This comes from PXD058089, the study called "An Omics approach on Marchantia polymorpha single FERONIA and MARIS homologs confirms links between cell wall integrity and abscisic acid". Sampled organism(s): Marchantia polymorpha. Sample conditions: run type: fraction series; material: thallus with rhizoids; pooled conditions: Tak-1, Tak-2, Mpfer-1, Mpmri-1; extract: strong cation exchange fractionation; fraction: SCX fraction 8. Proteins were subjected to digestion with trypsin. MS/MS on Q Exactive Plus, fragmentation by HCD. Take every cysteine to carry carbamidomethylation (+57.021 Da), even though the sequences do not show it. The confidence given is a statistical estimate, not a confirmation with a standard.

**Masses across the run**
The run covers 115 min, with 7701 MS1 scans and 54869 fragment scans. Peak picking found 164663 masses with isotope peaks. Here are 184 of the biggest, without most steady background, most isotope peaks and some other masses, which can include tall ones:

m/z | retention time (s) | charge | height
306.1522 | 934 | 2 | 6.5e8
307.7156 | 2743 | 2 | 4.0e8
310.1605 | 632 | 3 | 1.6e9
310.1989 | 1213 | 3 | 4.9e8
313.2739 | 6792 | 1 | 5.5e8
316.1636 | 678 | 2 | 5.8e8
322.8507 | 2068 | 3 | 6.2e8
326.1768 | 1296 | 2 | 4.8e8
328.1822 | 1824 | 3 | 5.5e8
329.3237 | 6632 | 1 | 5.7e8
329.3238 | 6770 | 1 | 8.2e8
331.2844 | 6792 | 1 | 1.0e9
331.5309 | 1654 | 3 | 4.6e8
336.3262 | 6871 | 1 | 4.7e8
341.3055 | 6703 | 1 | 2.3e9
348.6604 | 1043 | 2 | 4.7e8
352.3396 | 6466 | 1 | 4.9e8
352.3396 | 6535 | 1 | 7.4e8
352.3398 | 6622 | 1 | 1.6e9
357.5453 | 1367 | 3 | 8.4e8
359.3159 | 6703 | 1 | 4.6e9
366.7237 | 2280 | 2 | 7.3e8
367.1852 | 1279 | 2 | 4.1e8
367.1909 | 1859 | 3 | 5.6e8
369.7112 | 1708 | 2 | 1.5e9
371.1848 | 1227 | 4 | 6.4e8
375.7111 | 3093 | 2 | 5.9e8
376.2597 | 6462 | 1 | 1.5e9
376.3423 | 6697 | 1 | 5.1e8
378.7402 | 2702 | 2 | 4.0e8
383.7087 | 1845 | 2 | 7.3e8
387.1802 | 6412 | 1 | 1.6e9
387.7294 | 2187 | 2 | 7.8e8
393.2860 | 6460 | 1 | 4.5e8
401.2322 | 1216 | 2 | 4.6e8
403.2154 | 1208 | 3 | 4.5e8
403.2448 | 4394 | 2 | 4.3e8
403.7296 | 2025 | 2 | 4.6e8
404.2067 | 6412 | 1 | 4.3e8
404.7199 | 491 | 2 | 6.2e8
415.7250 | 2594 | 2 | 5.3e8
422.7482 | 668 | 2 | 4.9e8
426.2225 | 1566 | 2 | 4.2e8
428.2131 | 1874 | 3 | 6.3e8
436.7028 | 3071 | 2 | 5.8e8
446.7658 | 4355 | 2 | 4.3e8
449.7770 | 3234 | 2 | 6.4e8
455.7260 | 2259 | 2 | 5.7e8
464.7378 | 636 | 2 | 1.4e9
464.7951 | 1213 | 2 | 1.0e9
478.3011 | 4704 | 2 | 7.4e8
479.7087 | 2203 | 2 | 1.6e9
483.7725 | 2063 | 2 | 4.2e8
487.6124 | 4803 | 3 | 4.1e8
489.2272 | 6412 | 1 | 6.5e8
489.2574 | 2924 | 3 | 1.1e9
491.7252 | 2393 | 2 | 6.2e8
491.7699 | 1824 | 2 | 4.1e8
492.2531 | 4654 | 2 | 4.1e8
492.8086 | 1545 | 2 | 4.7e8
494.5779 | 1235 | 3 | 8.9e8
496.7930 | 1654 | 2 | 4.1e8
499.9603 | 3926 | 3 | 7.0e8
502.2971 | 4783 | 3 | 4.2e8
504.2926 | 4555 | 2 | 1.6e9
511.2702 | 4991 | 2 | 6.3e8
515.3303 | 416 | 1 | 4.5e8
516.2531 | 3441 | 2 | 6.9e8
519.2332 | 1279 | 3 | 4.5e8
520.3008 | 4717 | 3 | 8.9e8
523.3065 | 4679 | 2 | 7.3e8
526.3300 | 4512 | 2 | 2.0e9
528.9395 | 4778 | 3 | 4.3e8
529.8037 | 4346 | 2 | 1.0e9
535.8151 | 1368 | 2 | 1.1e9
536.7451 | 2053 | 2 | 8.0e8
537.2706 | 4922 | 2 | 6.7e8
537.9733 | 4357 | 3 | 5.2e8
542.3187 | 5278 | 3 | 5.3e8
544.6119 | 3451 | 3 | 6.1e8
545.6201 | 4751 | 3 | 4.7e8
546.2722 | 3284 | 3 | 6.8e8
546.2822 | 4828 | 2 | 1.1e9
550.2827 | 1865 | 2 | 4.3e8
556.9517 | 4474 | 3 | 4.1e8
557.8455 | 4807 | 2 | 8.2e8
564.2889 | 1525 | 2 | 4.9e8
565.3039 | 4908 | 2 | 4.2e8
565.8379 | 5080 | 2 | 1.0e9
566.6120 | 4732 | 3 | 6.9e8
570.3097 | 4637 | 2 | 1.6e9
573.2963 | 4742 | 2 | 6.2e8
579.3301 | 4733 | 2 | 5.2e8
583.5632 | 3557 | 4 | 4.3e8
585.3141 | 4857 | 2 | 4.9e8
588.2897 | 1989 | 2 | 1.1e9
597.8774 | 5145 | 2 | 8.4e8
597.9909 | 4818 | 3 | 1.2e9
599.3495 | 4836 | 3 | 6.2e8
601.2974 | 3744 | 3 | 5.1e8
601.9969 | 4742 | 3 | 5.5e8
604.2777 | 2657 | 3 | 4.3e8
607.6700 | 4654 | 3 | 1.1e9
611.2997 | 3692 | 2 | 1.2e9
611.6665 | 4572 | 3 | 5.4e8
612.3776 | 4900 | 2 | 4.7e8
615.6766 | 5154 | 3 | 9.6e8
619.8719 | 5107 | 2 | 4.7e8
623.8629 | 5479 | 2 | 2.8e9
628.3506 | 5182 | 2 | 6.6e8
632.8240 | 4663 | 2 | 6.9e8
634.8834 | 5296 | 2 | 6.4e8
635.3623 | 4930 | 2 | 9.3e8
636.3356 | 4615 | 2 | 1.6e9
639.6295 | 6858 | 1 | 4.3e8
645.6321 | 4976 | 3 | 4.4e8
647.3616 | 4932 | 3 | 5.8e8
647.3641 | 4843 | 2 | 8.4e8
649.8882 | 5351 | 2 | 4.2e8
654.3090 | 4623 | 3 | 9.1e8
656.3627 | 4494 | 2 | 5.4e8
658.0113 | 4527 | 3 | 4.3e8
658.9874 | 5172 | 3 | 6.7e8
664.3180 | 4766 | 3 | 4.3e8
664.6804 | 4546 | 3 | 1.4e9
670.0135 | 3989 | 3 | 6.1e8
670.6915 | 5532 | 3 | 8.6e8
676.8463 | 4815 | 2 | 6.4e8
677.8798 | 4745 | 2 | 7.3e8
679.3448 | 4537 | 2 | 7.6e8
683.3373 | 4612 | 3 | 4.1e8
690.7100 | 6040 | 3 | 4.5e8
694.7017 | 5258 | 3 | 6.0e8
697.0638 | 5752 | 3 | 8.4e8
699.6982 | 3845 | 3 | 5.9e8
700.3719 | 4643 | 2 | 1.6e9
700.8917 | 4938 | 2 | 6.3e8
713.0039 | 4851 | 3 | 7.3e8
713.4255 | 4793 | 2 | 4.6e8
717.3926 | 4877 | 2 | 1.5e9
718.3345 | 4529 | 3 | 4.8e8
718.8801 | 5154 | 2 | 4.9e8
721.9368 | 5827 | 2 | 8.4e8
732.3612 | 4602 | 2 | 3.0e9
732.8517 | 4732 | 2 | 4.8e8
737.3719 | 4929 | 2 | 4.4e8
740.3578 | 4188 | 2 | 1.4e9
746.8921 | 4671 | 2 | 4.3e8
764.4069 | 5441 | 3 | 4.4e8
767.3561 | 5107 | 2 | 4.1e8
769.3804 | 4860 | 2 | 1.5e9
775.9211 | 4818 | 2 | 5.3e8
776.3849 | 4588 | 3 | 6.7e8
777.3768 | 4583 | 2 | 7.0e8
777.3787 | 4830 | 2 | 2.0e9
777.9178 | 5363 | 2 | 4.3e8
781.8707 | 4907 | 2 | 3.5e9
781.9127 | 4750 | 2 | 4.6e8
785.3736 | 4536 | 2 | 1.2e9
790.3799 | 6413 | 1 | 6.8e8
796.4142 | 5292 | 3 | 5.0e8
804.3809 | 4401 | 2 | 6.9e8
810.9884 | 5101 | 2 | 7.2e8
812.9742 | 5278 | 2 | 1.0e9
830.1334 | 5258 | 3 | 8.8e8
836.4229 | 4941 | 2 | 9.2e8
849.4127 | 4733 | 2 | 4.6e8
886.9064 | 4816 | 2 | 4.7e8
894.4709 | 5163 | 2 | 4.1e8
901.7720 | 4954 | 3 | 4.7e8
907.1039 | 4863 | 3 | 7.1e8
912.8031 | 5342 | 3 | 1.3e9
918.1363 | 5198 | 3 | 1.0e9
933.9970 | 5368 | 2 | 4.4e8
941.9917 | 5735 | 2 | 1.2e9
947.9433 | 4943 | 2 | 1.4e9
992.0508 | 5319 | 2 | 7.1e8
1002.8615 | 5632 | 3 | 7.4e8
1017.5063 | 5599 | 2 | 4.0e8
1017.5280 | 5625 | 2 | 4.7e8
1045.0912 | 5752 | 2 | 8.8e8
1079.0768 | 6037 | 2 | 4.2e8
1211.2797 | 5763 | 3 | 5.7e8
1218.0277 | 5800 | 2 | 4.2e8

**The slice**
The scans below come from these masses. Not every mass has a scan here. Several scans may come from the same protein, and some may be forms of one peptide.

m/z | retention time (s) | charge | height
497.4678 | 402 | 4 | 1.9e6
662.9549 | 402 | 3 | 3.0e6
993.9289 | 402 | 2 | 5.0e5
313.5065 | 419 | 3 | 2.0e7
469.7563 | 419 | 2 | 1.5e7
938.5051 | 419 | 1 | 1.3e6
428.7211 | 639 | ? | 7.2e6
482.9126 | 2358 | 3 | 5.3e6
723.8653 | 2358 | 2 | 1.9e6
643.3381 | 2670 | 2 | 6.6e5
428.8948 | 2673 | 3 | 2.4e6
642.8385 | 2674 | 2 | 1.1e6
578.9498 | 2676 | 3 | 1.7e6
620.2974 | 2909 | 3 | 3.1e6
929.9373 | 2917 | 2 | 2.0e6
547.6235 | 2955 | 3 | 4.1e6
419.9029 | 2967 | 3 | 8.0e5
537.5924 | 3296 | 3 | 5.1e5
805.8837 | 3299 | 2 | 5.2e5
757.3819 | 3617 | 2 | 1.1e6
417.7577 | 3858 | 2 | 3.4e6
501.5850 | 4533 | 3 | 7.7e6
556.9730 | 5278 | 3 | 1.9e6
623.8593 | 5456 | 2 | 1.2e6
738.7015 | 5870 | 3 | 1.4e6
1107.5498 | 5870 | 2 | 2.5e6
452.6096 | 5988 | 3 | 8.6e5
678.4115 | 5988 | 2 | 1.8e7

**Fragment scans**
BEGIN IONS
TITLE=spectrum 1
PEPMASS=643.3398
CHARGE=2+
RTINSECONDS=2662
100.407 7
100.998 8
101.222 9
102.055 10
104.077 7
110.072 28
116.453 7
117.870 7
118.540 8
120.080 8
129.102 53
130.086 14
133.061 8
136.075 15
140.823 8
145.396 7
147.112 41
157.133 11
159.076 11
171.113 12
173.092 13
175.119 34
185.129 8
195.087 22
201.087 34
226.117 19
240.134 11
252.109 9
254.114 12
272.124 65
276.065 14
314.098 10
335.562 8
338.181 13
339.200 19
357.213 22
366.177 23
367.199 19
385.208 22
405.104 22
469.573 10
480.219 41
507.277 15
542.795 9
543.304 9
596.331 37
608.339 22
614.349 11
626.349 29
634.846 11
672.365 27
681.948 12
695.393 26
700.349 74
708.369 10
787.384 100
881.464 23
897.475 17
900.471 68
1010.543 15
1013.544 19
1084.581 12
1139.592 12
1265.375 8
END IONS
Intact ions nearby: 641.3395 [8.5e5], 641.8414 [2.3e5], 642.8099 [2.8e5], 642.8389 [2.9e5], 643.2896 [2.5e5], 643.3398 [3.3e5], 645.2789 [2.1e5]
What each peak is: 175.119 [y1 +R], 338.181 [y2 +Y], 700.349 [y5 +PQH], 787.384 [y6 +S], 900.471 [y7 +L], 1013.544 [y8 +I], 507.277 [y8++], 1084.581 [y9 +A], 542.795 [y9++], 201.087 [b2 +EA], 272.124 [b3 +A], 385.208 [b4 +I], 254.114 [b3-H2O], 367.199 [b4-H2O], 102.055 [a1], 173.092 [a2], 357.213 [a4], 157.133 [internal AI-CO], 185.129 [internal AI], 226.117 [internal PQ], 110.072 [H immonium], 136.075 [Y immonium]
Rank 1: EAAILSPQHYR as its M+1 isotope
Conf.: almost certain

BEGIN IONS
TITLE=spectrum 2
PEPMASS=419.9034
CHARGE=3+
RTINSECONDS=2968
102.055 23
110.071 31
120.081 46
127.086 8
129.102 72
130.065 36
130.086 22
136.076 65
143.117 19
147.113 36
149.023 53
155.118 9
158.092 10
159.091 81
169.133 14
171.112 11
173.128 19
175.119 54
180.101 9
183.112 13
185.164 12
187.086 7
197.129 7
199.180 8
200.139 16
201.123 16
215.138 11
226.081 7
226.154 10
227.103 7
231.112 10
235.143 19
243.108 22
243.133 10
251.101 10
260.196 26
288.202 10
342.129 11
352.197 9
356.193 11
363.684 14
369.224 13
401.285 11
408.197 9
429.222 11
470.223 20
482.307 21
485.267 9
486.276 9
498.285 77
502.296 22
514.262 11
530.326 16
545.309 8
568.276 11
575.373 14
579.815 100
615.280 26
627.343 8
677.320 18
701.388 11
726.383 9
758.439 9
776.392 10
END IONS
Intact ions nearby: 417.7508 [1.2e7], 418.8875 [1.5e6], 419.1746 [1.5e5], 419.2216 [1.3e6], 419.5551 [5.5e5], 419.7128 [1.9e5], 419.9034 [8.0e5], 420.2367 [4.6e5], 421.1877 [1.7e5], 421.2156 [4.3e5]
What each peak is: 175.119 [y1 +R], 369.224 [y3 +PP], 482.307 [y4 +L], 726.383 [y6 +ED], 498.285 [y8++ +LR], 579.815 [y9++ +Y], 776.392 [b6], 158.092 [y1-NH3], 352.197 [y3-NH3], 235.143 [a2], 514.262 [internal LRED], 102.055 [E immonium], 136.076 [Y immonium]
Rank 1: VYLREDLPPR
Conf.: highly likely

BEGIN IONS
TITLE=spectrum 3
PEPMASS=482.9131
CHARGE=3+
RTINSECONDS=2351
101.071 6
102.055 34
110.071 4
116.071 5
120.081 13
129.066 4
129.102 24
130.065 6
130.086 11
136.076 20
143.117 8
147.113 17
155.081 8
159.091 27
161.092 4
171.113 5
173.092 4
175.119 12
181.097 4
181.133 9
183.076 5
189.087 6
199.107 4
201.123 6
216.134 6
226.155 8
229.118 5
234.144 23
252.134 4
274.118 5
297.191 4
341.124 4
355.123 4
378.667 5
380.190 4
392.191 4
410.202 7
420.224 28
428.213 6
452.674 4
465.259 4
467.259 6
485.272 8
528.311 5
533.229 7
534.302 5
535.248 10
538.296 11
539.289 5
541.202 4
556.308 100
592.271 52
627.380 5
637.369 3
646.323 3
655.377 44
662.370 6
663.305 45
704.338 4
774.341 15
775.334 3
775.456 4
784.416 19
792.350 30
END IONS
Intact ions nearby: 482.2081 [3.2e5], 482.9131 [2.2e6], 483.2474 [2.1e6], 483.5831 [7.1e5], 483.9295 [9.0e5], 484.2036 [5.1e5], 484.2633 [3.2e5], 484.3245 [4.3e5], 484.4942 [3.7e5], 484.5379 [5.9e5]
What each peak is: 147.113 [y1 +K], 234.144 [y2 +S], 420.224 [y3 +W], 535.248 [y4 +D], 592.271 [y5 +G], 663.305 [y6 +A], 792.350 [y7 +E], 226.155 [b2 +KP], 485.272 [b5 +TAS], 556.308 [b6 +A], 655.377 [b7 +V], 784.416 [b8 +E], 129.102 [y1-H2O], 130.086 [y1-NH3], 216.134 [y2-H2O], 774.341 [y7-H2O], 467.259 [b5-H2O], 538.296 [b6-H2O], 637.369 [b7-H2O], 528.311 [a6], 627.380 [a7], 101.071 [internal AG-CO], 129.066 [internal AG], 143.117 [internal AV-CO], 155.081 [internal TA-H2O], 171.113 [internal AV], 173.092 [internal TA], 181.097 [internal PT-H2O], 199.107 [internal PT], 201.123 [internal VE-CO], 229.118 [internal VE], 274.118 [internal WS], 428.213 [internal PTASA], 102.055 [E immonium], 159.091 [W immonium]
Rank 1: KPTASAVEAGDWSK
Conf.: almost certain

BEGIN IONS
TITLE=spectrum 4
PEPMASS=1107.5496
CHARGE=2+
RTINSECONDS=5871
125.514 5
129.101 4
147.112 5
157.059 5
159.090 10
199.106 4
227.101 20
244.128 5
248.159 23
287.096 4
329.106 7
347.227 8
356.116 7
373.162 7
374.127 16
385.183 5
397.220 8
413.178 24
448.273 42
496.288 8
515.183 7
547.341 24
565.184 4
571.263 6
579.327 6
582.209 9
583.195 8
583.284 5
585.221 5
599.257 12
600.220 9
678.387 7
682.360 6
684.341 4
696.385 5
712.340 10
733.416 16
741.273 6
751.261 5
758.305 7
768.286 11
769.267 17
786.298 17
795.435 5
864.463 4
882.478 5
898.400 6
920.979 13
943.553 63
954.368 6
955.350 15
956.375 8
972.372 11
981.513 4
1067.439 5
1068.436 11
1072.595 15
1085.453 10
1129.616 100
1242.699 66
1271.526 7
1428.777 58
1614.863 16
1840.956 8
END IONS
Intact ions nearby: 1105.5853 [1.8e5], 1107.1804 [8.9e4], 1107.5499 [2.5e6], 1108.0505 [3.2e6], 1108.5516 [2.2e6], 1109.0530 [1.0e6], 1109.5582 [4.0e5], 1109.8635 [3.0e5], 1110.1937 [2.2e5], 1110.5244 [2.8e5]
What each peak is: 147.112 [y1 +K], 248.159 [y2 +T], 347.227 [y3 +V], 448.273 [y4 +T], 547.341 [y5 +V], 733.416 [y6 +W], 943.553 [y8 +PL], 1072.595 [y9 +E], 1129.616 [y10 +G], 1242.699 [y11 +L], 1428.777 [y12 +W], 1614.863 [y13 +W], 1840.956 [y15 +PE], 920.979 [y15++], 287.096 [b3 +GDN], 374.127 [b4 +S], 600.220 [b6 +PE], 786.298 [b7 +W], 972.372 [b8 +W], 1085.453 [b9 +L], 1271.526 [b11 +GE], 129.101 [y1-H2O], 356.116 [b4-H2O], 582.209 [b6-H2O], 583.195 [b6-NH3], 768.286 [b7-H2O], 769.267 [b7-NH3], 954.368 [b8-H2O], 955.350 [b8-NH3], 1068.436 [b9-NH3], 758.305 [a7], 199.106 [internal PE-CO], 227.101 [internal PE], 373.162 [internal WW], 397.220 [internal PLW], 413.178 [internal PEW], 496.288 [internal PLWV], 599.257 [internal PEWW], 712.340 [internal PEWWL], 159.090 [W immonium]
Rank 1: GDNSPEWWLGEPLWVTVTK
Conf.: almost certain

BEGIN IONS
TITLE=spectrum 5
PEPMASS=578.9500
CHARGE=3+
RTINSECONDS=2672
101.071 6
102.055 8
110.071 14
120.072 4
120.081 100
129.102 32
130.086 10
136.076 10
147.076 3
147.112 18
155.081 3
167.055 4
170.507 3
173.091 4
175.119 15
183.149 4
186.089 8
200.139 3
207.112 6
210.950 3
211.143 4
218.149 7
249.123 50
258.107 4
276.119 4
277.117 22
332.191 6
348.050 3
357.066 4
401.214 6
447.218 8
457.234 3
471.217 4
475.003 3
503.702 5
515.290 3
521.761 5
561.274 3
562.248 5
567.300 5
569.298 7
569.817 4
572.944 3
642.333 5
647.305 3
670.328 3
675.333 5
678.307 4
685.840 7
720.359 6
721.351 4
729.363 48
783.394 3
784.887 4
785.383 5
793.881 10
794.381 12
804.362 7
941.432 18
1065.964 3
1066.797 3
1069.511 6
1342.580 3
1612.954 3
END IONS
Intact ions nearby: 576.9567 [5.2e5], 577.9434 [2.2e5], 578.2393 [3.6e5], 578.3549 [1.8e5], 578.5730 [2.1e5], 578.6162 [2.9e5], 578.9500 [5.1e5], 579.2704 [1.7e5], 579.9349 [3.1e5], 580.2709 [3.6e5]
What each peak is: 147.112 [y1 +K], 218.149 [y2 +A], 332.191 [y3 +N], 447.218 [y4 +D], 562.248 [y5 +D], 675.333 [y6 +I], 804.362 [y7 +E], 941.432 [y8 +H], 471.217 [y8++], 1069.511 [y9 +K], 642.333 [y11++ +TL], 685.840 [y12++ +S], 729.363 [y13++ +S], 793.881 [y14++ +E], 277.117 [b2 +FE], 129.102 [y1-H2O], 130.086 [y1-NH3], 200.139 [y2-H2O], 720.359 [y13-H2O++], 784.887 [y14-H2O++], 785.383 [y14-NH3++], 647.305 [b6-H2O], 249.123 [a2], 572.944 [precursor-NH3+++], 258.107 [internal SST-H2O], 276.119 [internal SST], 102.055 [E immonium], 110.071 [H immonium], 120.081 [F immonium], 794.381 [y14++ 13C]
Rank 1: FESSTLKHEIDDNAK as its M+1 isotope
Conf.: almost certain

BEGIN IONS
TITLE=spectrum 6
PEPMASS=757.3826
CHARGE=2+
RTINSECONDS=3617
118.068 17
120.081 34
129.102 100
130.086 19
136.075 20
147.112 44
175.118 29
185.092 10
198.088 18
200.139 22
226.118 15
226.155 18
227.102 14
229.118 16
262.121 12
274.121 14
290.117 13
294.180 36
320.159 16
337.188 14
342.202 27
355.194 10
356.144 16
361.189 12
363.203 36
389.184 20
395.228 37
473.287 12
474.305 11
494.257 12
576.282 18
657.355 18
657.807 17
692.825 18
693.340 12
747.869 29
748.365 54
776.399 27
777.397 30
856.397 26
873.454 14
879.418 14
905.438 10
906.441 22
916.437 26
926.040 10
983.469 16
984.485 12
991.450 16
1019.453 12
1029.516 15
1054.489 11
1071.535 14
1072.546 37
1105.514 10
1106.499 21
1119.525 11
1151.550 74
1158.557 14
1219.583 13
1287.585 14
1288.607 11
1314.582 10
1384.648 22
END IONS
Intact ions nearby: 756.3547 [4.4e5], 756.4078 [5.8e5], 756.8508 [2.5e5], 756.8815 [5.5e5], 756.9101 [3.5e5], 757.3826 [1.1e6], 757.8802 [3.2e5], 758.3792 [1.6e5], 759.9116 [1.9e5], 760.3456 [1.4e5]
What each peak is: 147.112 [y1 +K], 294.180 [y2 +F], 395.228 [y3 +T], 657.355 [y5 +YV], 916.437 [y8 +GSD], 1029.516 [y9 +L], 1158.557 [y10 +E], 1287.585 [y11 +E], 1384.648 [y12 +P], 692.825 [y12++], 226.155 [b2 +KP], 355.194 [b3 +E], 856.397 [b8], 1019.453 [b9 +Y], 1219.583 [b11 +VT], 129.102 [y1-H2O], 130.086 [y1-NH3], 337.188 [b3-H2O], 747.869 [precursor-H2O++], 748.365 [precursor-NH3++], 356.144 [internal PEE], 120.081 [F immonium], 136.075 [Y immonium]
Rank 1: KPEELGSDYVTFK as its M+1 isotope
Conf.: almost certain

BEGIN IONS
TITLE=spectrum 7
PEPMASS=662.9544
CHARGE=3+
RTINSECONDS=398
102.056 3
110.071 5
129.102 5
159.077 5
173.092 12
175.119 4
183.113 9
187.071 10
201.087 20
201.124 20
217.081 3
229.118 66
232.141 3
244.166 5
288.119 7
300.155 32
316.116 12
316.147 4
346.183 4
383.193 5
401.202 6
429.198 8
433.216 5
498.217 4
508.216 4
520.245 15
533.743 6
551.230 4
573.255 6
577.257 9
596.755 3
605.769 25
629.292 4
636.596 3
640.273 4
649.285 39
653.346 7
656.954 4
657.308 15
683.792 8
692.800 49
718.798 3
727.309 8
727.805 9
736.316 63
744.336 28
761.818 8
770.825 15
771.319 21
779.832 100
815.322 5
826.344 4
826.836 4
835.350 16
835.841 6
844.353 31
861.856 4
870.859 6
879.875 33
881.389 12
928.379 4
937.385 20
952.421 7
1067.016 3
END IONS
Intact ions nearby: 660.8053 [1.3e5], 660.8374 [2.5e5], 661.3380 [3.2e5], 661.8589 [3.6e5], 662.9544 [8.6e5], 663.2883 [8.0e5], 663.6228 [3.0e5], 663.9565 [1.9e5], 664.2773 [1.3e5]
What each peak is: 175.119 [y1 +R], 232.141 [y2 +G], 346.183 [y4 +GG], 433.216 [y5 +S], 520.245 [y6 +S], 657.308 [y7 +H], 744.336 [y8 +S], 881.389 [y9 +H], 533.743 [y11++ +NA], 577.257 [y12++ +S], 605.769 [y13++ +G], 649.285 [y14++ +S], 692.800 [y15++ +S], 736.316 [y16++ +S], 779.832 [y17++ +S], 844.353 [y18++ +E], 879.875 [y19++ +A], 937.385 [y20++ +D], 229.118 [b2 +LD], 300.155 [b3 +A], 429.198 [b4 +E], 640.273 [y7-NH3], 727.309 [y8-NH3], 683.792 [y15-H2O++], 727.805 [y16-NH3++], 770.825 [y17-H2O++], 771.319 [y17-NH3++], 835.350 [y18-H2O++], 835.841 [y18-NH3++], 870.859 [y19-H2O++], 928.379 [y20-H2O++], 498.217 [b5-H2O], 201.124 [a2], 401.202 [a4], 656.954 [precursor-H2O+++], 159.077 [internal DA-CO], 173.092 [internal AE-CO], 187.071 [internal DA], 201.087 [internal AE], 217.081 [internal ES], 288.119 [internal AES], 316.116 [internal DAE], 102.056 [E immonium], 110.071 [H immonium]
Rank 1: LDAESSSSGSNAHSHSSGGGR
Conf.: almost certain

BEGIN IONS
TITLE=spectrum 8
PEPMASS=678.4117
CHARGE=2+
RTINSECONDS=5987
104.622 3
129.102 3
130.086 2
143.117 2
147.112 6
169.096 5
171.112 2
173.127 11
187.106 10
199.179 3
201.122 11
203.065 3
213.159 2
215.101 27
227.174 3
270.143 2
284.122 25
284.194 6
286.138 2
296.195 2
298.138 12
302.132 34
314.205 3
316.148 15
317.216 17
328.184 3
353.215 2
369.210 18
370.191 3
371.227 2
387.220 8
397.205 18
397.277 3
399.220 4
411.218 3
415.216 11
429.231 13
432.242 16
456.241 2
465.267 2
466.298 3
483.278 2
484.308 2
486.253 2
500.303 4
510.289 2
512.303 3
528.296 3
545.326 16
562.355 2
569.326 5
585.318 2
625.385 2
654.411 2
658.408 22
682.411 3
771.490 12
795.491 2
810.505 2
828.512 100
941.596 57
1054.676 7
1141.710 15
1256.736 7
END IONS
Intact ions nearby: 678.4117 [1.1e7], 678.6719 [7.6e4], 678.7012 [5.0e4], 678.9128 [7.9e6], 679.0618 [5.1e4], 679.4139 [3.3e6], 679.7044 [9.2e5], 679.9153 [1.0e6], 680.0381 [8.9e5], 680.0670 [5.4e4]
What each peak is: 147.112 [y1 +K], 317.216 [y3 +GL], 432.242 [y4 +D], 545.326 [y5 +I], 658.408 [y6 +L], 771.490 [y7 +L], 828.512 [y8 +G], 941.596 [y9 +L], 1054.676 [y10 +L], 1141.710 [y11 +S], 1256.736 [y12 +D], 215.101 [b2 +VD], 302.132 [b3 +S], 415.216 [b4 +L], 528.296 [b5 +L], 585.318 [b6 +G], 129.102 [y1-H2O], 130.086 [y1-NH3], 810.505 [y8-H2O], 562.355 [y11-H2O++], 284.122 [b3-H2O], 397.205 [b4-H2O], 510.289 [b5-H2O], 187.106 [a2], 387.220 [a4], 500.303 [a5], 143.117 [internal LG-CO], 171.112 [internal LG], 173.127 [internal SL-CO], 199.179 [internal LL-CO], 201.122 [internal SL], 203.065 [internal DS], 227.174 [internal LL], 284.194 [internal LLG], 286.138 [internal IDG], 296.195 [internal SLL-H2O], 298.138 [internal DSL-H2O], 314.205 [internal SLL], 316.148 [internal DSL], 371.227 [internal SLLG], 397.277 [internal LLGL], 399.220 [internal LIDG], 429.231 [internal DSLL]
Rank 1: VDSLLGLLIDGLK
Conf.: almost certain

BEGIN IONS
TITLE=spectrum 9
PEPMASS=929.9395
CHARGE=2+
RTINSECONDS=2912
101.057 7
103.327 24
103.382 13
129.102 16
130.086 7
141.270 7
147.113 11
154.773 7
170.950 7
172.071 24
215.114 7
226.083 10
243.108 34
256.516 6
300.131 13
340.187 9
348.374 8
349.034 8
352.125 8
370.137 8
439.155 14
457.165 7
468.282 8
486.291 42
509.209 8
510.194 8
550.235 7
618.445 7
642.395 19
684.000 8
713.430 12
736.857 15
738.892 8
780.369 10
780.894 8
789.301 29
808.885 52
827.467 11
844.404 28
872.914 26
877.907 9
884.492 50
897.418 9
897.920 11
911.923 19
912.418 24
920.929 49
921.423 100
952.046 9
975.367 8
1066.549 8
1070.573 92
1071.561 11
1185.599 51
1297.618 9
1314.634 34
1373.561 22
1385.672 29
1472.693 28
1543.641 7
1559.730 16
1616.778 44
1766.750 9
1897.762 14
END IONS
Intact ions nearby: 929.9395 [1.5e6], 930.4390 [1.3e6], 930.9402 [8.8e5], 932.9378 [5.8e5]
What each peak is: 147.113 [y1 +K], 486.291 [y4 +PLE], 642.395 [y5 +R], 713.430 [y6 +A], 827.467 [y7 +N], 884.492 [y8 +G], 1070.573 [y9 +W], 1185.599 [y10 +D], 1314.634 [y11 +E], 1385.672 [y12 +A], 1472.693 [y13 +S], 736.857 [y13++], 1559.730 [y14 +S], 780.369 [y14++], 1616.778 [y15 +G], 808.885 [y15++], 844.404 [y16++ +A], 872.914 [y17++ +G], 172.071 [b2 +NG], 243.108 [b3 +A], 300.131 [b4 +G], 789.301 [b9], 975.367 [b10 +W], 1373.561 [b14], 129.102 [y1-H2O], 130.086 [y1-NH3], 468.282 [y4-H2O], 1297.618 [y11-NH3], 226.083 [b3-NH3], 370.137 [b5-NH3], 457.165 [b6-NH3], 215.114 [a3], 920.929 [precursor-H2O++], 921.423 [precursor-NH3++], 340.187 [internal PLE]
Rank 1: NGAGSSAEDWGNARPLEK
Conf.: almost certain

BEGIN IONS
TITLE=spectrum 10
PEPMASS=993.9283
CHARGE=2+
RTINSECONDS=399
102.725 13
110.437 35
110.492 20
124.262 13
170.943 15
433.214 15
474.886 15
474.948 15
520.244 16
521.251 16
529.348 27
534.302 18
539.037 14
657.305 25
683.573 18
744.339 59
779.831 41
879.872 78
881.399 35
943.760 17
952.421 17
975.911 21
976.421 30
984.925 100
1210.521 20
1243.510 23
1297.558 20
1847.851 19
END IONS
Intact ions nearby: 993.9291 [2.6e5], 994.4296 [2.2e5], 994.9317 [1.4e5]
The same neutral mass as scan 7, at another charge and at about the same time. The peaks in common include scan 7's y5, y6, y7, y8, y9, y17++ and y19++.
What each peak is: 433.214 [y5], 520.244 [y6 +S], 657.305 [y7 +H], 744.339 [y8 +S], 881.399 [y9 +H], 952.421 [y10 +A], 1210.521 [y13 +GSN], 1297.558 [y14 +S], 779.831 [y17++ +SSS], 879.872 [y19++ +AE], 1243.510 [b13], 984.925 [precursor-H2O++]
Rank 1: LDAESSSSGSNAHSHSSGGGR
Conf.: almost certain

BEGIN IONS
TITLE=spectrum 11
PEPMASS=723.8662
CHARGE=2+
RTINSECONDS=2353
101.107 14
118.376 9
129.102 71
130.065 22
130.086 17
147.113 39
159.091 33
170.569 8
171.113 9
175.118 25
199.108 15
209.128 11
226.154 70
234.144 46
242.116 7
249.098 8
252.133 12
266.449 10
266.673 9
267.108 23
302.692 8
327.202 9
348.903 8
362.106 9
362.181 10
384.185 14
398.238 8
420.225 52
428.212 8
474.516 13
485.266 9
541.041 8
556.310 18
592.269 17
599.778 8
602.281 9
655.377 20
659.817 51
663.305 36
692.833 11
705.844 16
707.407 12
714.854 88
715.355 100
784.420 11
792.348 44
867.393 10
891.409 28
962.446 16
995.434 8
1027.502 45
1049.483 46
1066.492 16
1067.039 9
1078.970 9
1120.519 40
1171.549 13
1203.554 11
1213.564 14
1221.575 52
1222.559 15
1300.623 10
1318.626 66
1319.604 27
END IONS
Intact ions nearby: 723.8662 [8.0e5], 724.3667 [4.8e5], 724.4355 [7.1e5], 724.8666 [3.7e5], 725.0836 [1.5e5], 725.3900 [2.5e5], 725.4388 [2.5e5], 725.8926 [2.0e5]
Same neutral mass as scan 3, in a different charge state and at about the same time. Recurring here: that scan's b7, b8, y1, y2, y3, y5, y6 and y7.
What each peak is: 147.113 [y1 +K], 234.144 [y2 +S], 420.225 [y3 +W], 592.269 [y5 +GD], 663.305 [y6 +A], 792.348 [y7 +E], 891.409 [y8 +V], 962.446 [y9 +A], 1049.483 [y10 +S], 1120.519 [y11 +A], 1221.575 [y12 +T], 1318.626 [y13 +P], 659.817 [y13++], 226.154 [b2 +KP], 327.202 [b3 +T], 398.238 [b4 +A], 485.266 [b5 +S], 556.310 [b6 +A], 655.377 [b7 +V], 784.420 [b8 +E], 1027.502 [b11 +AGD], 1213.564 [b12 +W], 1300.623 [b13 +S], 129.102 [y1-H2O], 130.086 [y1-NH3], 1203.554 [y12-H2O], 602.281 [y12-H2O++], 209.128 [b2-NH3], 101.107 [a1], 714.854 [precursor-H2O++], 715.355 [precursor-NH3++], 171.113 [internal AV], 199.108 [internal PT], 428.212 [internal PTASA], 159.091 [W immonium]
Rank 1: KPTASAVEAGDWSK
Conf.: almost certain

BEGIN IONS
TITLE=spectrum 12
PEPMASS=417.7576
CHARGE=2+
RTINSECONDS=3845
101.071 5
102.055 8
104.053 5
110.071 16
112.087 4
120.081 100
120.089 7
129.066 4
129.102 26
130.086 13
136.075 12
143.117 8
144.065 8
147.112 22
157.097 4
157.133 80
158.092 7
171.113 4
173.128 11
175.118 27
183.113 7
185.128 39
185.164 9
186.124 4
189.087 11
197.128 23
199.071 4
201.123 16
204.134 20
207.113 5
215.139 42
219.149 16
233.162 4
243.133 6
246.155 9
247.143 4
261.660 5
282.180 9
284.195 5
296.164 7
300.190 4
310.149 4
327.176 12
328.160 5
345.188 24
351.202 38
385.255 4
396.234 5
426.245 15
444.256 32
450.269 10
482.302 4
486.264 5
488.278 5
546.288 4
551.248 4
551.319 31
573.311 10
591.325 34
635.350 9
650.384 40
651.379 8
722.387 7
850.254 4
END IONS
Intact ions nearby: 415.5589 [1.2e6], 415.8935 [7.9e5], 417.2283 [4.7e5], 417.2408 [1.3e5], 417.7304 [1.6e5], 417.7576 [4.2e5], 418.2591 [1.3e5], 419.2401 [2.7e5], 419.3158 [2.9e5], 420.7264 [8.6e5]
What each peak is: 147.112 [y1 +K], 204.134 [y2 +G], 351.202 [y3 +F], 450.269 [y4 +V], 551.319 [y5 +T], 650.384 [y6 +V], 185.128 [b2 +AL], 284.195 [b3 +V], 129.102 [y1-H2O], 130.086 [y1-NH3], 186.124 [y2-H2O], 157.133 [a2], 173.128 [internal VT-CO], 183.113 [internal VT-H2O], 201.123 [internal VT], 219.149 [internal VF-CO], 247.143 [internal VF], 282.180 [internal VTV-H2O], 300.190 [internal VTV], 120.081 [F immonium]
Rank 1: ALVTVFGK
Conf.: almost certain

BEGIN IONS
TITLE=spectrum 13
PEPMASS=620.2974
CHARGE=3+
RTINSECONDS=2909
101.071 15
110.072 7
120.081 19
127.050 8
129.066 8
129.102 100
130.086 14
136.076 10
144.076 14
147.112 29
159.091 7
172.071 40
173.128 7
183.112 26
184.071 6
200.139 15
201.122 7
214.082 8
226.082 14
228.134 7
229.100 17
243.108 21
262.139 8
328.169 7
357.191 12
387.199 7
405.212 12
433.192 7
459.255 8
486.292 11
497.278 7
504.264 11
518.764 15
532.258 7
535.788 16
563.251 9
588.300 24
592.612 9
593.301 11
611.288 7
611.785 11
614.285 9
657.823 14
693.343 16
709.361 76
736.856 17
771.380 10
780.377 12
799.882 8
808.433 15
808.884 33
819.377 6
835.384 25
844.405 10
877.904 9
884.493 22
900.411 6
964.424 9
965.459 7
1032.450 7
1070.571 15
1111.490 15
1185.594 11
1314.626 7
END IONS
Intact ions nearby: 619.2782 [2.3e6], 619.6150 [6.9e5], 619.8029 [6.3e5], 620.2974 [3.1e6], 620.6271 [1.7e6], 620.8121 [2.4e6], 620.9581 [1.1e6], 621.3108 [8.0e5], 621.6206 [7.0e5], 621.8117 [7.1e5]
The same neutral mass as scan 9, in a different charge state and at about the same time. Shared peaks include scan 9's y4, y8, y9, y10, y13++, y14++, y15++ and y16++.
What each peak is: 147.112 [y1 +K], 486.292 [y4 +PLE], 884.493 [y8], 1070.571 [y9 +W], 535.788 [y9++], 1185.594 [y10 +D], 593.301 [y10++], 657.823 [y11++ +E], 693.343 [y12++ +A], 736.856 [y13++ +S], 780.377 [y14++ +S], 808.884 [y15++ +G], 844.405 [y16++ +A], 172.071 [b2 +NG], 243.108 [b3 +A], 129.102 [y1-H2O], 130.086 [y1-NH3], 799.882 [y15-H2O++], 226.082 [b3-NH3], 144.076 [a2], 614.285 [precursor-H2O+++], 101.071 [internal GA-CO], 129.066 [internal GA], 159.091 [W immonium]
Rank 1: NGAGSSAEDWGNARPLEK
Conf.: highly likely

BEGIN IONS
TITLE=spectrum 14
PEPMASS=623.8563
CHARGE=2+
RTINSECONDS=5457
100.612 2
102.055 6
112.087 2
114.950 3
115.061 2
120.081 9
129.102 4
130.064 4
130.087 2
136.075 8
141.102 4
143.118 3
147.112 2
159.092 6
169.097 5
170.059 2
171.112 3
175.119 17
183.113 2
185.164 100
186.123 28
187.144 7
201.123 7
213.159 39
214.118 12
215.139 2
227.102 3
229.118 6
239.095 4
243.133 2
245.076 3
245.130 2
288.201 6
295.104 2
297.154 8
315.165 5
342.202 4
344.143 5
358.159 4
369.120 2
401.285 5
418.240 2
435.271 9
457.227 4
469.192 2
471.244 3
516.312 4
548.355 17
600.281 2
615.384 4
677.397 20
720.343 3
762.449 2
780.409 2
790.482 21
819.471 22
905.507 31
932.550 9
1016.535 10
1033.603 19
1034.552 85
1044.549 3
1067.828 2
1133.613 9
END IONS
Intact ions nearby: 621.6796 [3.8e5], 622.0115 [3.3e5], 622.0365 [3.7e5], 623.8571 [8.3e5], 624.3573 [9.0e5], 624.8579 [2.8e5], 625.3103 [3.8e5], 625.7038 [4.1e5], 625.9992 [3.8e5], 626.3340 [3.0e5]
What each peak is: 175.119 [y1 +R], 288.201 [y2 +L], 435.271 [y3 +F], 548.355 [y4 +L], 677.397 [y5 +E], 790.482 [y6 +L], 905.507 [y7 +D], 1034.552 [y8 +E], 1133.613 [y9 +V], 213.159 [b2 +LV], 342.202 [b3 +E], 457.227 [b4 +D], 418.240 [y3-NH3], 1016.535 [y8-H2O], 185.164 [a2], 201.123 [internal VE-CO], 215.139 [internal LE-CO], 229.118 [internal VE], 243.133 [internal LE], 245.076 [internal ED], 344.143 [internal VED], 358.159 [internal EDL], 471.244 [internal DLEL], 102.055 [E immonium], 112.087 [R-NH3 immonium], 120.081 [F immonium]
Rank 1: LVEDLELFLR
Conf.: almost certain
Probably co-isolated: NVTLGFVDLLR [z=2] - 214.118 [b2], 315.165 [b3], 401.285 [y3], 516.312 [y4], 615.384 [y5], 762.449 [y6], 819.471 [y7], 932.550 [y8], 1033.603 [y9]

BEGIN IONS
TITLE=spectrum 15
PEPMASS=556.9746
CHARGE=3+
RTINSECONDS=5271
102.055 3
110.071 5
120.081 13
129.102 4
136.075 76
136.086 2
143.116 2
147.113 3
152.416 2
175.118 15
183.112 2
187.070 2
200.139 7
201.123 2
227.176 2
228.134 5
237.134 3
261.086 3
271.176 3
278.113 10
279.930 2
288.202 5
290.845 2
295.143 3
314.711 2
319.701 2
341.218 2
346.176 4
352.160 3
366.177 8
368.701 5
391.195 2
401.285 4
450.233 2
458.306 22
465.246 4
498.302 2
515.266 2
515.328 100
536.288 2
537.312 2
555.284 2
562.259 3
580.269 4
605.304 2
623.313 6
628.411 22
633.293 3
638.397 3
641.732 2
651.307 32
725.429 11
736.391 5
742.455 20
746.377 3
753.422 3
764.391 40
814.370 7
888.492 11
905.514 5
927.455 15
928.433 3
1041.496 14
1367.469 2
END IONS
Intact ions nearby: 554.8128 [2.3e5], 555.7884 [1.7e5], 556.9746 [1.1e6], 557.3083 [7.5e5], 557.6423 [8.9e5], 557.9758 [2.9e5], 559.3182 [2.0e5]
What each peak is: 175.118 [y1 +R], 288.202 [y2 +L], 401.285 [y3 +L], 458.306 [y4 +G], 515.328 [y5 +G], 628.411 [y6 +L], 314.711 [y6++], 742.455 [y7 +N], 905.514 [y8 +Y], 366.177 [b3 +LDH], 465.246 [b4 +V], 580.269 [b5 +D], 651.307 [b6 +A], 764.391 [b7 +L], 927.455 [b8 +Y], 1041.496 [b9 +N], 271.176 [y2-NH3], 498.302 [y5-NH3], 725.429 [y7-NH3], 888.492 [y8-NH3], 562.259 [b5-H2O], 633.293 [b6-H2O], 746.377 [b7-H2O], 201.123 [a2], 623.313 [a6], 736.391 [a7], 187.070 [internal DA], 200.139 [internal NL-CO], 227.176 [internal LL], 228.134 [internal NL], 237.134 [internal HV], 278.113 [internal YN], 341.218 [internal LGGL], 352.160 [internal DHV], 391.195 [internal LYN], 110.071 [H immonium], 136.075 [Y immonium]
Rank 1: LDHVDALYNLGGLLR
Conf.: almost certain

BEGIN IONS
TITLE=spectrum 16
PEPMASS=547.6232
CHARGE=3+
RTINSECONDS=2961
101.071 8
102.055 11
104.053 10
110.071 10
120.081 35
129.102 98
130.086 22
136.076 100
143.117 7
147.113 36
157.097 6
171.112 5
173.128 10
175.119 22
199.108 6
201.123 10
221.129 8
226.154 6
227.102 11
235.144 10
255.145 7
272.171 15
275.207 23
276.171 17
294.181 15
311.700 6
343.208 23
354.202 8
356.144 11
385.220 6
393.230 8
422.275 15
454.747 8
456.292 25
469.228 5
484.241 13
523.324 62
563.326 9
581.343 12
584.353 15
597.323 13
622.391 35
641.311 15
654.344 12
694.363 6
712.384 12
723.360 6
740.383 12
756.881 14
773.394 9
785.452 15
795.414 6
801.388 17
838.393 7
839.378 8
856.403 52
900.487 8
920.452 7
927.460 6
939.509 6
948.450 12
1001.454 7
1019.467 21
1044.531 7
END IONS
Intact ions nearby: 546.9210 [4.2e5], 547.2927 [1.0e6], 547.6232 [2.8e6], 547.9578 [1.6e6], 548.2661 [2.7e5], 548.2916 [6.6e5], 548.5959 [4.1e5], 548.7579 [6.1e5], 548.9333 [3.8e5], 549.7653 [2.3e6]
What each peak is: 147.113 [y1 +K], 275.207 [y2 +K], 422.275 [y3 +F], 523.324 [y4 +T], 622.391 [y5 +V], 311.700 [y5++], 785.452 [y6 +Y], 393.230 [y6++], 900.487 [y7 +D], 1044.531 [y9 +GS], 756.881 [y13++], 226.154 [b2 +KP], 484.241 [b4 +EE], 597.323 [b5 +L], 654.344 [b6 +G], 856.403 [b8 +SD], 1019.467 [b9 +Y], 129.102 [y1-H2O], 130.086 [y1-NH3], 723.360 [b7-H2O], 838.393 [b8-H2O], 839.378 [b8-NH3], 1001.454 [b9-H2O], 143.117 [internal LG-CO], 171.112 [internal LG], 173.128 [internal VT-CO], 199.108 [internal PE-CO], 201.123 [internal VT], 227.102 [internal PE], 276.171 [internal FK], 356.144 [internal PEE], 469.228 [internal PEEL], 102.055 [E immonium], 120.081 [F immonium], 136.076 [Y immonium]
Rank 1: KPEELGSDYVTFKK
Conf.: almost certain

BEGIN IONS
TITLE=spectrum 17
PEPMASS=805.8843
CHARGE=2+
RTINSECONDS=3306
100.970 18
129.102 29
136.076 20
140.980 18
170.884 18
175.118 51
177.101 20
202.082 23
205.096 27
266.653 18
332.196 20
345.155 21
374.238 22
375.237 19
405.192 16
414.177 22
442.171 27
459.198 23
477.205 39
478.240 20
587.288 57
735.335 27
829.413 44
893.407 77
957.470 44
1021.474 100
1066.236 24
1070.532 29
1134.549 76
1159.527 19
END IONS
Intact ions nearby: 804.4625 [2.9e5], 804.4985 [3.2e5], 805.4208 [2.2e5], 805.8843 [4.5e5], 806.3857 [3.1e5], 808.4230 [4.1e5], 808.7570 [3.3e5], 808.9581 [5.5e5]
What each peak is: 175.118 [y1 +R], 478.240 [y4 +GM(ox)V], 735.335 [y6 +QE], 893.407 [y8 +SA], 1021.474 [y9 +Q], 1134.549 [y10 +I], 205.096 [b2 +GF], 477.205 [b5 +NSA], 829.413 [y8-CH4SO], 957.470 [y9-CH4SO], 459.198 [b5-H2O], 177.101 [a2], 202.082 [internal NS]
Rank 1: GFNSAIQSAQEGM(ox)VR
Conf.: almost certain

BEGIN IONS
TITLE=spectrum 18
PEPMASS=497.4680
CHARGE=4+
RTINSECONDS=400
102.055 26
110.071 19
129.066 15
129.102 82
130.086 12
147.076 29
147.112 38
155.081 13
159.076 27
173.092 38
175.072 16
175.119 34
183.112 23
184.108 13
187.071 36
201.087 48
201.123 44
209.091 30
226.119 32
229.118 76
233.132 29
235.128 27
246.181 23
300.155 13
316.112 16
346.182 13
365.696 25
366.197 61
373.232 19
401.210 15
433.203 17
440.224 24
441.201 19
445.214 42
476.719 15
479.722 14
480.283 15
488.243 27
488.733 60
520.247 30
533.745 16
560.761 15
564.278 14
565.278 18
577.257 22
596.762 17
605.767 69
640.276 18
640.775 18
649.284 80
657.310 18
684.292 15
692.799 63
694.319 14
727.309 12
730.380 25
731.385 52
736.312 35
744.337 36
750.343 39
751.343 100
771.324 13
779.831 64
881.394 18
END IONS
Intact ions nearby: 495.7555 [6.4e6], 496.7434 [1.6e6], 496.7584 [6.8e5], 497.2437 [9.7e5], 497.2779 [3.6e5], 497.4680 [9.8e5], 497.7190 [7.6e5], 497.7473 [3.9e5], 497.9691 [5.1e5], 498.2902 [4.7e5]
The same neutral mass as scan 10, at another charge and at about the same time. Recurring here: scan 10's y6, y7, y8, y9 and y17++.
What each peak is: 175.119 [y1 +R], 346.182 [y4 +GGG], 520.247 [y6 +SS], 657.310 [y7 +H], 744.337 [y8 +S], 881.394 [y9 +H], 441.201 [y9++], 476.719 [y10++ +A], 533.745 [y11++ +N], 577.257 [y12++ +S], 605.767 [y13++ +G], 649.284 [y14++ +S], 692.799 [y15++ +S], 736.312 [y16++ +S], 779.831 [y17++ +S], 229.118 [b2 +LD], 300.155 [b3 +A], 640.276 [y7-NH3], 727.309 [y8-NH3], 596.762 [y13-H2O++], 640.775 [y14-NH3++], 684.292 [y15-NH3++], 771.324 [y17-NH3++], 201.123 [a2], 147.076 [internal SS-CO], 159.076 [internal DA-CO], 173.092 [internal AE-CO], 175.072 [internal SS], 187.071 [internal DA], 201.087 [internal AE], 316.112 [internal DAE], 102.055 [E immonium], 110.071 [H immonium]
Rank 1: LDAESSSSGSNAHSHSSGGGR
Conf.: almost certain

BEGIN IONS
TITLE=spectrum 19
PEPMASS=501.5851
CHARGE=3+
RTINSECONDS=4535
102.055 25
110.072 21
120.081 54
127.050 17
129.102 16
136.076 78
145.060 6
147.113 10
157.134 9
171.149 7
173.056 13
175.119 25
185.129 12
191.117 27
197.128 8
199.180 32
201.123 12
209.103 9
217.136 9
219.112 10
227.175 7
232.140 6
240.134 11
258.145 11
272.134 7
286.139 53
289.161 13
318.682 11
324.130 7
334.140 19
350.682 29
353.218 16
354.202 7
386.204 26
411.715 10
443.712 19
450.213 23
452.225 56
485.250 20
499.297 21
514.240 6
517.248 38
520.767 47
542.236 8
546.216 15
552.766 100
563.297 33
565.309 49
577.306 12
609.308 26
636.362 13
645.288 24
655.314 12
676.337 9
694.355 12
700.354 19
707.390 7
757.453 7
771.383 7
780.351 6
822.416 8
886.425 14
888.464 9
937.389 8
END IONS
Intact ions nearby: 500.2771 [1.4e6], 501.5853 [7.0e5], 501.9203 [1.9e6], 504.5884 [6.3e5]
What each peak is: 175.119 [y1 +R], 232.140 [y2 +G], 450.213 [y4 +AM(ox)], 563.297 [y5 +L], 700.354 [y6 +H], 350.682 [y6++], 386.204 [y7++ +A], 886.425 [y8 +D], 443.712 [y8++], 517.248 [y9++ +F], 552.766 [y10++ +A], 609.308 [y11++ +I], 173.056 [b2 +GD], 286.139 [b3 +L], 499.297 [y5-CH4SO], 636.362 [y6-CH4SO], 318.682 [y6-CH4SO++], 707.390 [y7-CH4SO], 354.202 [y7-CH4SO++], 822.416 [y8-CH4SO], 411.715 [y8-CH4SO++], 485.250 [y9-CH4SO++], 520.767 [y10-CH4SO++], 577.306 [y11-CH4SO++], 145.060 [a2], 258.145 [a3], 157.134 [internal IA-CO], 185.129 [internal IA], 191.117 [internal AF-CO], 199.180 [internal LI-CO], 209.103 [internal AH], 219.112 [internal AF], 227.175 [internal LI], 324.130 [internal DAH], 334.140 [internal AFD], 110.072 [H immonium], 120.081 [F immonium]
Rank 1: GDLIAFDAHLAM(ox)GR
Conf.: almost certain

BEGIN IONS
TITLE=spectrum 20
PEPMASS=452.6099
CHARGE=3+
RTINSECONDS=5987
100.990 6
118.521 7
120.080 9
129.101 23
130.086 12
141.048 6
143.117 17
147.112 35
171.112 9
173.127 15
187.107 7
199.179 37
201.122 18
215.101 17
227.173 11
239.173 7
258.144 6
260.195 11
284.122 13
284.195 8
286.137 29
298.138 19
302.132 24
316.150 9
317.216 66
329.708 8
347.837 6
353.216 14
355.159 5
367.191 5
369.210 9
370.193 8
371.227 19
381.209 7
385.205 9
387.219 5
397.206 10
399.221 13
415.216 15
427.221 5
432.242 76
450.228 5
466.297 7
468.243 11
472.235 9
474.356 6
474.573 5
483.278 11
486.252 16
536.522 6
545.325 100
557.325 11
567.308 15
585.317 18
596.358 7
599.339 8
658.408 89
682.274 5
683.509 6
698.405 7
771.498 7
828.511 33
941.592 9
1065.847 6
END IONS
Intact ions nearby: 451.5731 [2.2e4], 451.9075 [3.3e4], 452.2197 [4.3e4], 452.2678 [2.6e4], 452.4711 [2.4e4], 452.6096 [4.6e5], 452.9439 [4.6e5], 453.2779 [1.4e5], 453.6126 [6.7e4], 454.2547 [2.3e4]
Same neutral mass as scan 8, in a different charge state and at about the same time. Recurring here: that scan's y1, y3, y4, y5, y6, y7, y8 and y9.
What each peak is: 147.112 [y1 +K], 260.195 [y2 +L], 317.216 [y3 +G], 432.242 [y4 +D], 545.325 [y5 +I], 658.408 [y6 +L], 329.708 [y6++], 771.498 [y7 +L], 828.511 [y8 +G], 941.592 [y9 +L], 215.101 [b2 +VD], 302.132 [b3 +S], 415.216 [b4 +L], 585.317 [b6 +LG], 698.405 [b7 +L], 129.101 [y1-H2O], 130.086 [y1-NH3], 284.122 [b3-H2O], 397.206 [b4-H2O], 567.308 [b6-H2O], 187.107 [a2], 387.219 [a4], 557.325 [a6], 143.117 [internal LG-CO], 171.112 [internal LG], 173.127 [internal SL-CO], 199.179 [internal LL-CO], 201.122 [internal SL], 227.173 [internal LL], 284.195 [internal LLG], 286.137 [internal IDG], 298.138 [internal DSL-H2O], 316.150 [internal DSL], 371.227 [internal SLLG], 399.221 [internal LIDG]
Rank 1: VDSLLGLLIDGLK
Conf.: almost certain

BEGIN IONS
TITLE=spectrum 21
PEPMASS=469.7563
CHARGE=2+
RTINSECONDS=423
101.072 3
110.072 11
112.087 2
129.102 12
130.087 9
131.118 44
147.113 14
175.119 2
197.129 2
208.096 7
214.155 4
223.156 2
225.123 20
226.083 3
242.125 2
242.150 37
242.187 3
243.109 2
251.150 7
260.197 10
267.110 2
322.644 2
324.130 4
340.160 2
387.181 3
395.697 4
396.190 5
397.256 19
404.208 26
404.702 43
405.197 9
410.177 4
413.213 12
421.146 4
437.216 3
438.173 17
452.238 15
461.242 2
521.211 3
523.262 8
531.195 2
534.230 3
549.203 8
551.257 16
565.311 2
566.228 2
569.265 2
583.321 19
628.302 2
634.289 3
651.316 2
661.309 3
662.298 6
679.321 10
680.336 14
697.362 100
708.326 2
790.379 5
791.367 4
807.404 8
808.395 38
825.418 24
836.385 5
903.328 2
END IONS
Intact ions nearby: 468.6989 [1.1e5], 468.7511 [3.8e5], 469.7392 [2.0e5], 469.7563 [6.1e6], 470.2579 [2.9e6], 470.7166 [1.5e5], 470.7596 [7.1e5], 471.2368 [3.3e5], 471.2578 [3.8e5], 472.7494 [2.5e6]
What each peak is: 147.113 [y1 +K], 260.197 [y2 +L], 397.256 [y3 +H], 583.321 [y5 +GE], 697.362 [y6 +N], 825.418 [y7 +Q], 242.150 [b2 +IQ], 413.213 [b4 +NG], 679.321 [b6 +EH], 340.160 [b6++], 129.102 [y1-H2O], 130.087 [y1-NH3], 242.187 [y2-H2O], 565.311 [y5-H2O], 680.336 [y6-NH3], 807.404 [y7-H2O], 808.395 [y7-NH3], 404.208 [y7-H2O++], 404.702 [y7-NH3++], 225.123 [b2-NH3], 396.190 [b4-NH3], 661.309 [b6-H2O], 214.155 [a2], 651.316 [a6], 461.242 [precursor-NH3++], 223.156 [internal HL-CO], 243.109 [internal QN], 251.150 [internal HL], 267.110 [internal EH], 324.130 [internal GEH], 437.216 [internal GEHL], 438.173 [internal NGEH], 101.072 [Q immonium], 110.072 [H immonium]
Rank 1: IQNGEHLK
Conf.: almost certain

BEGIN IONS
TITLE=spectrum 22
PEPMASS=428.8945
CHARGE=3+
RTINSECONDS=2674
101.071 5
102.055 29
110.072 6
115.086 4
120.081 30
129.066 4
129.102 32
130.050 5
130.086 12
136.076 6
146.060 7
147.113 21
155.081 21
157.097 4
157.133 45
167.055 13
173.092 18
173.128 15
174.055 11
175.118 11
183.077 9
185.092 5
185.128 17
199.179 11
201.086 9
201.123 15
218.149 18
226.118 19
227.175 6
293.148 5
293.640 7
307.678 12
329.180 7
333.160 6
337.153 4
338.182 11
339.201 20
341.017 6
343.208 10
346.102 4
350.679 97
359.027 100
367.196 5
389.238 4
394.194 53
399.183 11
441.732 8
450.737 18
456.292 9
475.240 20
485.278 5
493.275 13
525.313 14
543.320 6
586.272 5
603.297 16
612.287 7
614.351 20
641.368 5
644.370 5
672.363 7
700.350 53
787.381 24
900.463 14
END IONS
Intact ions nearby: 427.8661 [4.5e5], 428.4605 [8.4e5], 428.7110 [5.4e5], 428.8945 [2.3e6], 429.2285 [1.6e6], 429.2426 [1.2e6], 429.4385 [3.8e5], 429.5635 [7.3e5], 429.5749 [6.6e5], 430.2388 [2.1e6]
What each peak is: 175.118 [y1 +R], 338.182 [y2 +Y], 475.240 [y3 +H], 603.297 [y4 +Q], 700.350 [y5 +P], 350.679 [y5++], 787.381 [y6 +S], 394.194 [y6++], 900.463 [y7 +L], 450.737 [y7++], 201.086 [b2 +EA], 586.272 [y4-NH3], 293.640 [y4-NH3++], 441.732 [y7-H2O++], 183.077 [b2-H2O], 367.196 [b4-H2O], 102.055 [a1], 173.092 [a2], 157.097 [internal SP-CO], 157.133 [internal AI-CO], 173.128 [internal LS-CO], 185.092 [internal SP], 185.128 [internal AI], 199.179 [internal IL-CO], 201.123 [internal LS], 226.118 [internal PQ], 227.175 [internal IL], 101.071 [Q immonium], 110.072 [H immonium], 136.076 [Y immonium]
Rank 1: EAAILSPQHYR
Conf.: almost certain

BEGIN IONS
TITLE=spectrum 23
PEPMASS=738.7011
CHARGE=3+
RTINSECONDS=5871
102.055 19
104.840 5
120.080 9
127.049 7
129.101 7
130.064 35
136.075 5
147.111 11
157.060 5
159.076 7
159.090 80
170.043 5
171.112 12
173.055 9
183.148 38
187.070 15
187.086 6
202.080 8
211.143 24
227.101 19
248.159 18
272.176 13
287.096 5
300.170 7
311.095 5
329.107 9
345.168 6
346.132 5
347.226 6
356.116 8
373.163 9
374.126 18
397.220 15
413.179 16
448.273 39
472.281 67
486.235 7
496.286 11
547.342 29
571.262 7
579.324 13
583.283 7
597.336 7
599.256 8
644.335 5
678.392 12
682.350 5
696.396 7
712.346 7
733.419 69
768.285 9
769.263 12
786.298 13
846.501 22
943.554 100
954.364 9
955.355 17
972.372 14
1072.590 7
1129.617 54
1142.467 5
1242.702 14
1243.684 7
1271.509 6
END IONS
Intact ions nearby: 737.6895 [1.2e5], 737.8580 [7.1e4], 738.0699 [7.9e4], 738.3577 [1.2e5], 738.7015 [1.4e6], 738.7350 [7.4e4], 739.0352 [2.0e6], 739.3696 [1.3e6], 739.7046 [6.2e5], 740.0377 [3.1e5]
Same neutral mass as scan 4, at another charge and at about the same time. Recurring here: that scan's y3, y4, y5, y6, y8, y9, y10 and y11.
What each peak is: 147.111 [y1 +K], 248.159 [y2 +T], 347.226 [y3 +V], 448.273 [y4 +T], 547.342 [y5 +V], 733.419 [y6 +W], 846.501 [y7 +L], 943.554 [y8 +P], 472.281 [y8++], 1072.590 [y9 +E], 1129.617 [y10 +G], 1242.702 [y11 +L], 173.055 [b2 +GD], 287.096 [b3 +N], 374.126 [b4 +S], 786.298 [b7 +PEW], 972.372 [b8 +W], 1271.509 [b11 +LGE], 129.101 [y1-H2O], 356.116 [b4-H2O], 768.285 [b7-H2O], 954.364 [b8-H2O], 955.355 [b8-NH3], 346.132 [a4], 159.076 [internal GE-CO], 171.112 [internal LG], 183.148 [internal PL-CO], 187.070 [internal GE], 202.080 [internal NS], 211.143 [internal PL], 227.101 [internal PE], 272.176 [internal WL-CO], 300.170 [internal WL], 345.168 [internal WW-CO], 373.163 [internal WW], 397.220 [internal PLW], 413.179 [internal PEW], 496.286 [internal PLWV], 597.336 [internal PLWVT], 599.256 [internal PEWW], 102.055 [E immonium], 159.090 [W immonium]
Rank 1: GDNSPEWWLGEPLWVTVTK
Conf.: almost certain

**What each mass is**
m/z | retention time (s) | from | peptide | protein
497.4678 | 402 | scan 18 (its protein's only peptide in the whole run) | LDAESSSSGSNAHSHSSGGGR | Transmembrane adaptor Erv26 (A0A176W7T0) (rests on one peptide)
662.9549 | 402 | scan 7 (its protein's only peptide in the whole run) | LDAESSSSGSNAHSHSSGGGR | Transmembrane adaptor Erv26 (A0A176W7T0) (rests on one peptide)
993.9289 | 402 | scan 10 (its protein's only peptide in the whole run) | LDAESSSSGSNAHSHSSGGGR | Transmembrane adaptor Erv26 (A0A176W7T0) (rests on one peptide)
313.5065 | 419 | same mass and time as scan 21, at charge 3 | IQNGEHLK | Uncharacterized protein (A0A176VZG1)
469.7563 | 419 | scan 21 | IQNGEHLK | Uncharacterized protein (A0A176VZG1)
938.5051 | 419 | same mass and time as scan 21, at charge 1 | IQNGEHLK | Uncharacterized protein (A0A176VZG1)
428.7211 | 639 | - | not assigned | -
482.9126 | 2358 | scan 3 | KPTASAVEAGDWSK | EF-hand domain-containing protein (A0A176VWZ9)
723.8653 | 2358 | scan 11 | KPTASAVEAGDWSK | EF-hand domain-containing protein (A0A176VWZ9)
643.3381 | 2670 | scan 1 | EAAILSPQHYR as its M+1 isotope | EF-hand domain-containing protein (A0A176VWZ9)
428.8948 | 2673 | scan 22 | EAAILSPQHYR | EF-hand domain-containing protein (A0A176VWZ9)
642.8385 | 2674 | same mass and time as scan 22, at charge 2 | EAAILSPQHYR | EF-hand domain-containing protein (A0A176VWZ9)
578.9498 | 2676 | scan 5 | FESSTLKHEIDDNAK as its M+1 isotope | EF-hand domain-containing protein (A0A176VWZ9)
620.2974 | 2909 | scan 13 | NGAGSSAEDWGNARPLEK | Uncharacterized protein (A0A176VZG1)
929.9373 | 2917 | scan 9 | NGAGSSAEDWGNARPLEK | Uncharacterized protein (A0A176VZG1)
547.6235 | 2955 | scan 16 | KPEELGSDYVTFKK | EF-hand domain-containing protein (A0A176VWZ9)
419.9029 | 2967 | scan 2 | VYLREDLPPR | Uncharacterized protein (A0A176VZG1)
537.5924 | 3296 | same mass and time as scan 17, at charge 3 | GFNSAIQSAQEGM(ox)VR | EF-hand domain-containing protein (A0A176VWZ9)
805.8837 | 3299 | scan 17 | GFNSAIQSAQEGM(ox)VR | EF-hand domain-containing protein (A0A176VWZ9)
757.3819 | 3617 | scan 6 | KPEELGSDYVTFK as its M+1 isotope | EF-hand domain-containing protein (A0A176VWZ9)
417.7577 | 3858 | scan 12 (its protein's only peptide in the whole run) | ALVTVFGK | KOW domain-containing protein (A0AAF6BYD2) (rests on one peptide)
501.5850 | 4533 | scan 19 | GDLIAFDAHLAM(ox)GR | EF-hand domain-containing protein (A0A176VWZ9)
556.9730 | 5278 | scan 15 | LDHVDALYNLGGLLR | EF-hand domain-containing protein (A0A176VWZ9)
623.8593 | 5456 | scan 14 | LVEDLELFLR | EF-hand domain-containing protein (A0A176VWZ9)
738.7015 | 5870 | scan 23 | GDNSPEWWLGEPLWVTVTK | Uncharacterized protein (A0A176VZG1)
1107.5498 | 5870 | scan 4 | GDNSPEWWLGEPLWVTVTK | Uncharacterized protein (A0A176VZG1)
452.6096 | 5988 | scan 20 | VDSLLGLLIDGLK | Uncharacterized protein (A0A176VZG1)
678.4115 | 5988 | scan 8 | VDSLLGLLIDGLK | Uncharacterized protein (A0A176VZG1)

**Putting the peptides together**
- Scans 1, 3, 5, 6, 11, 14, 15, 16, 17, 19 and 22: 9 peptides of EF-hand domain-containing protein (AXG93_4620s1440, A0A176VWZ9). These scans cover residues 179-188, 205-218, 236-249, 269-282, 372-382, 446-460, 534-548 and 601-615 of its 857 residues.
- Scans 2, 4, 8, 9, 13, 20, 21 and 23: 5 peptides of Uncharacterized protein (AXG93_3841s1040, A0A176VZG1). These scans cover residues 50-67, 151-169, 255-267 and 343-360 of its 475 residues.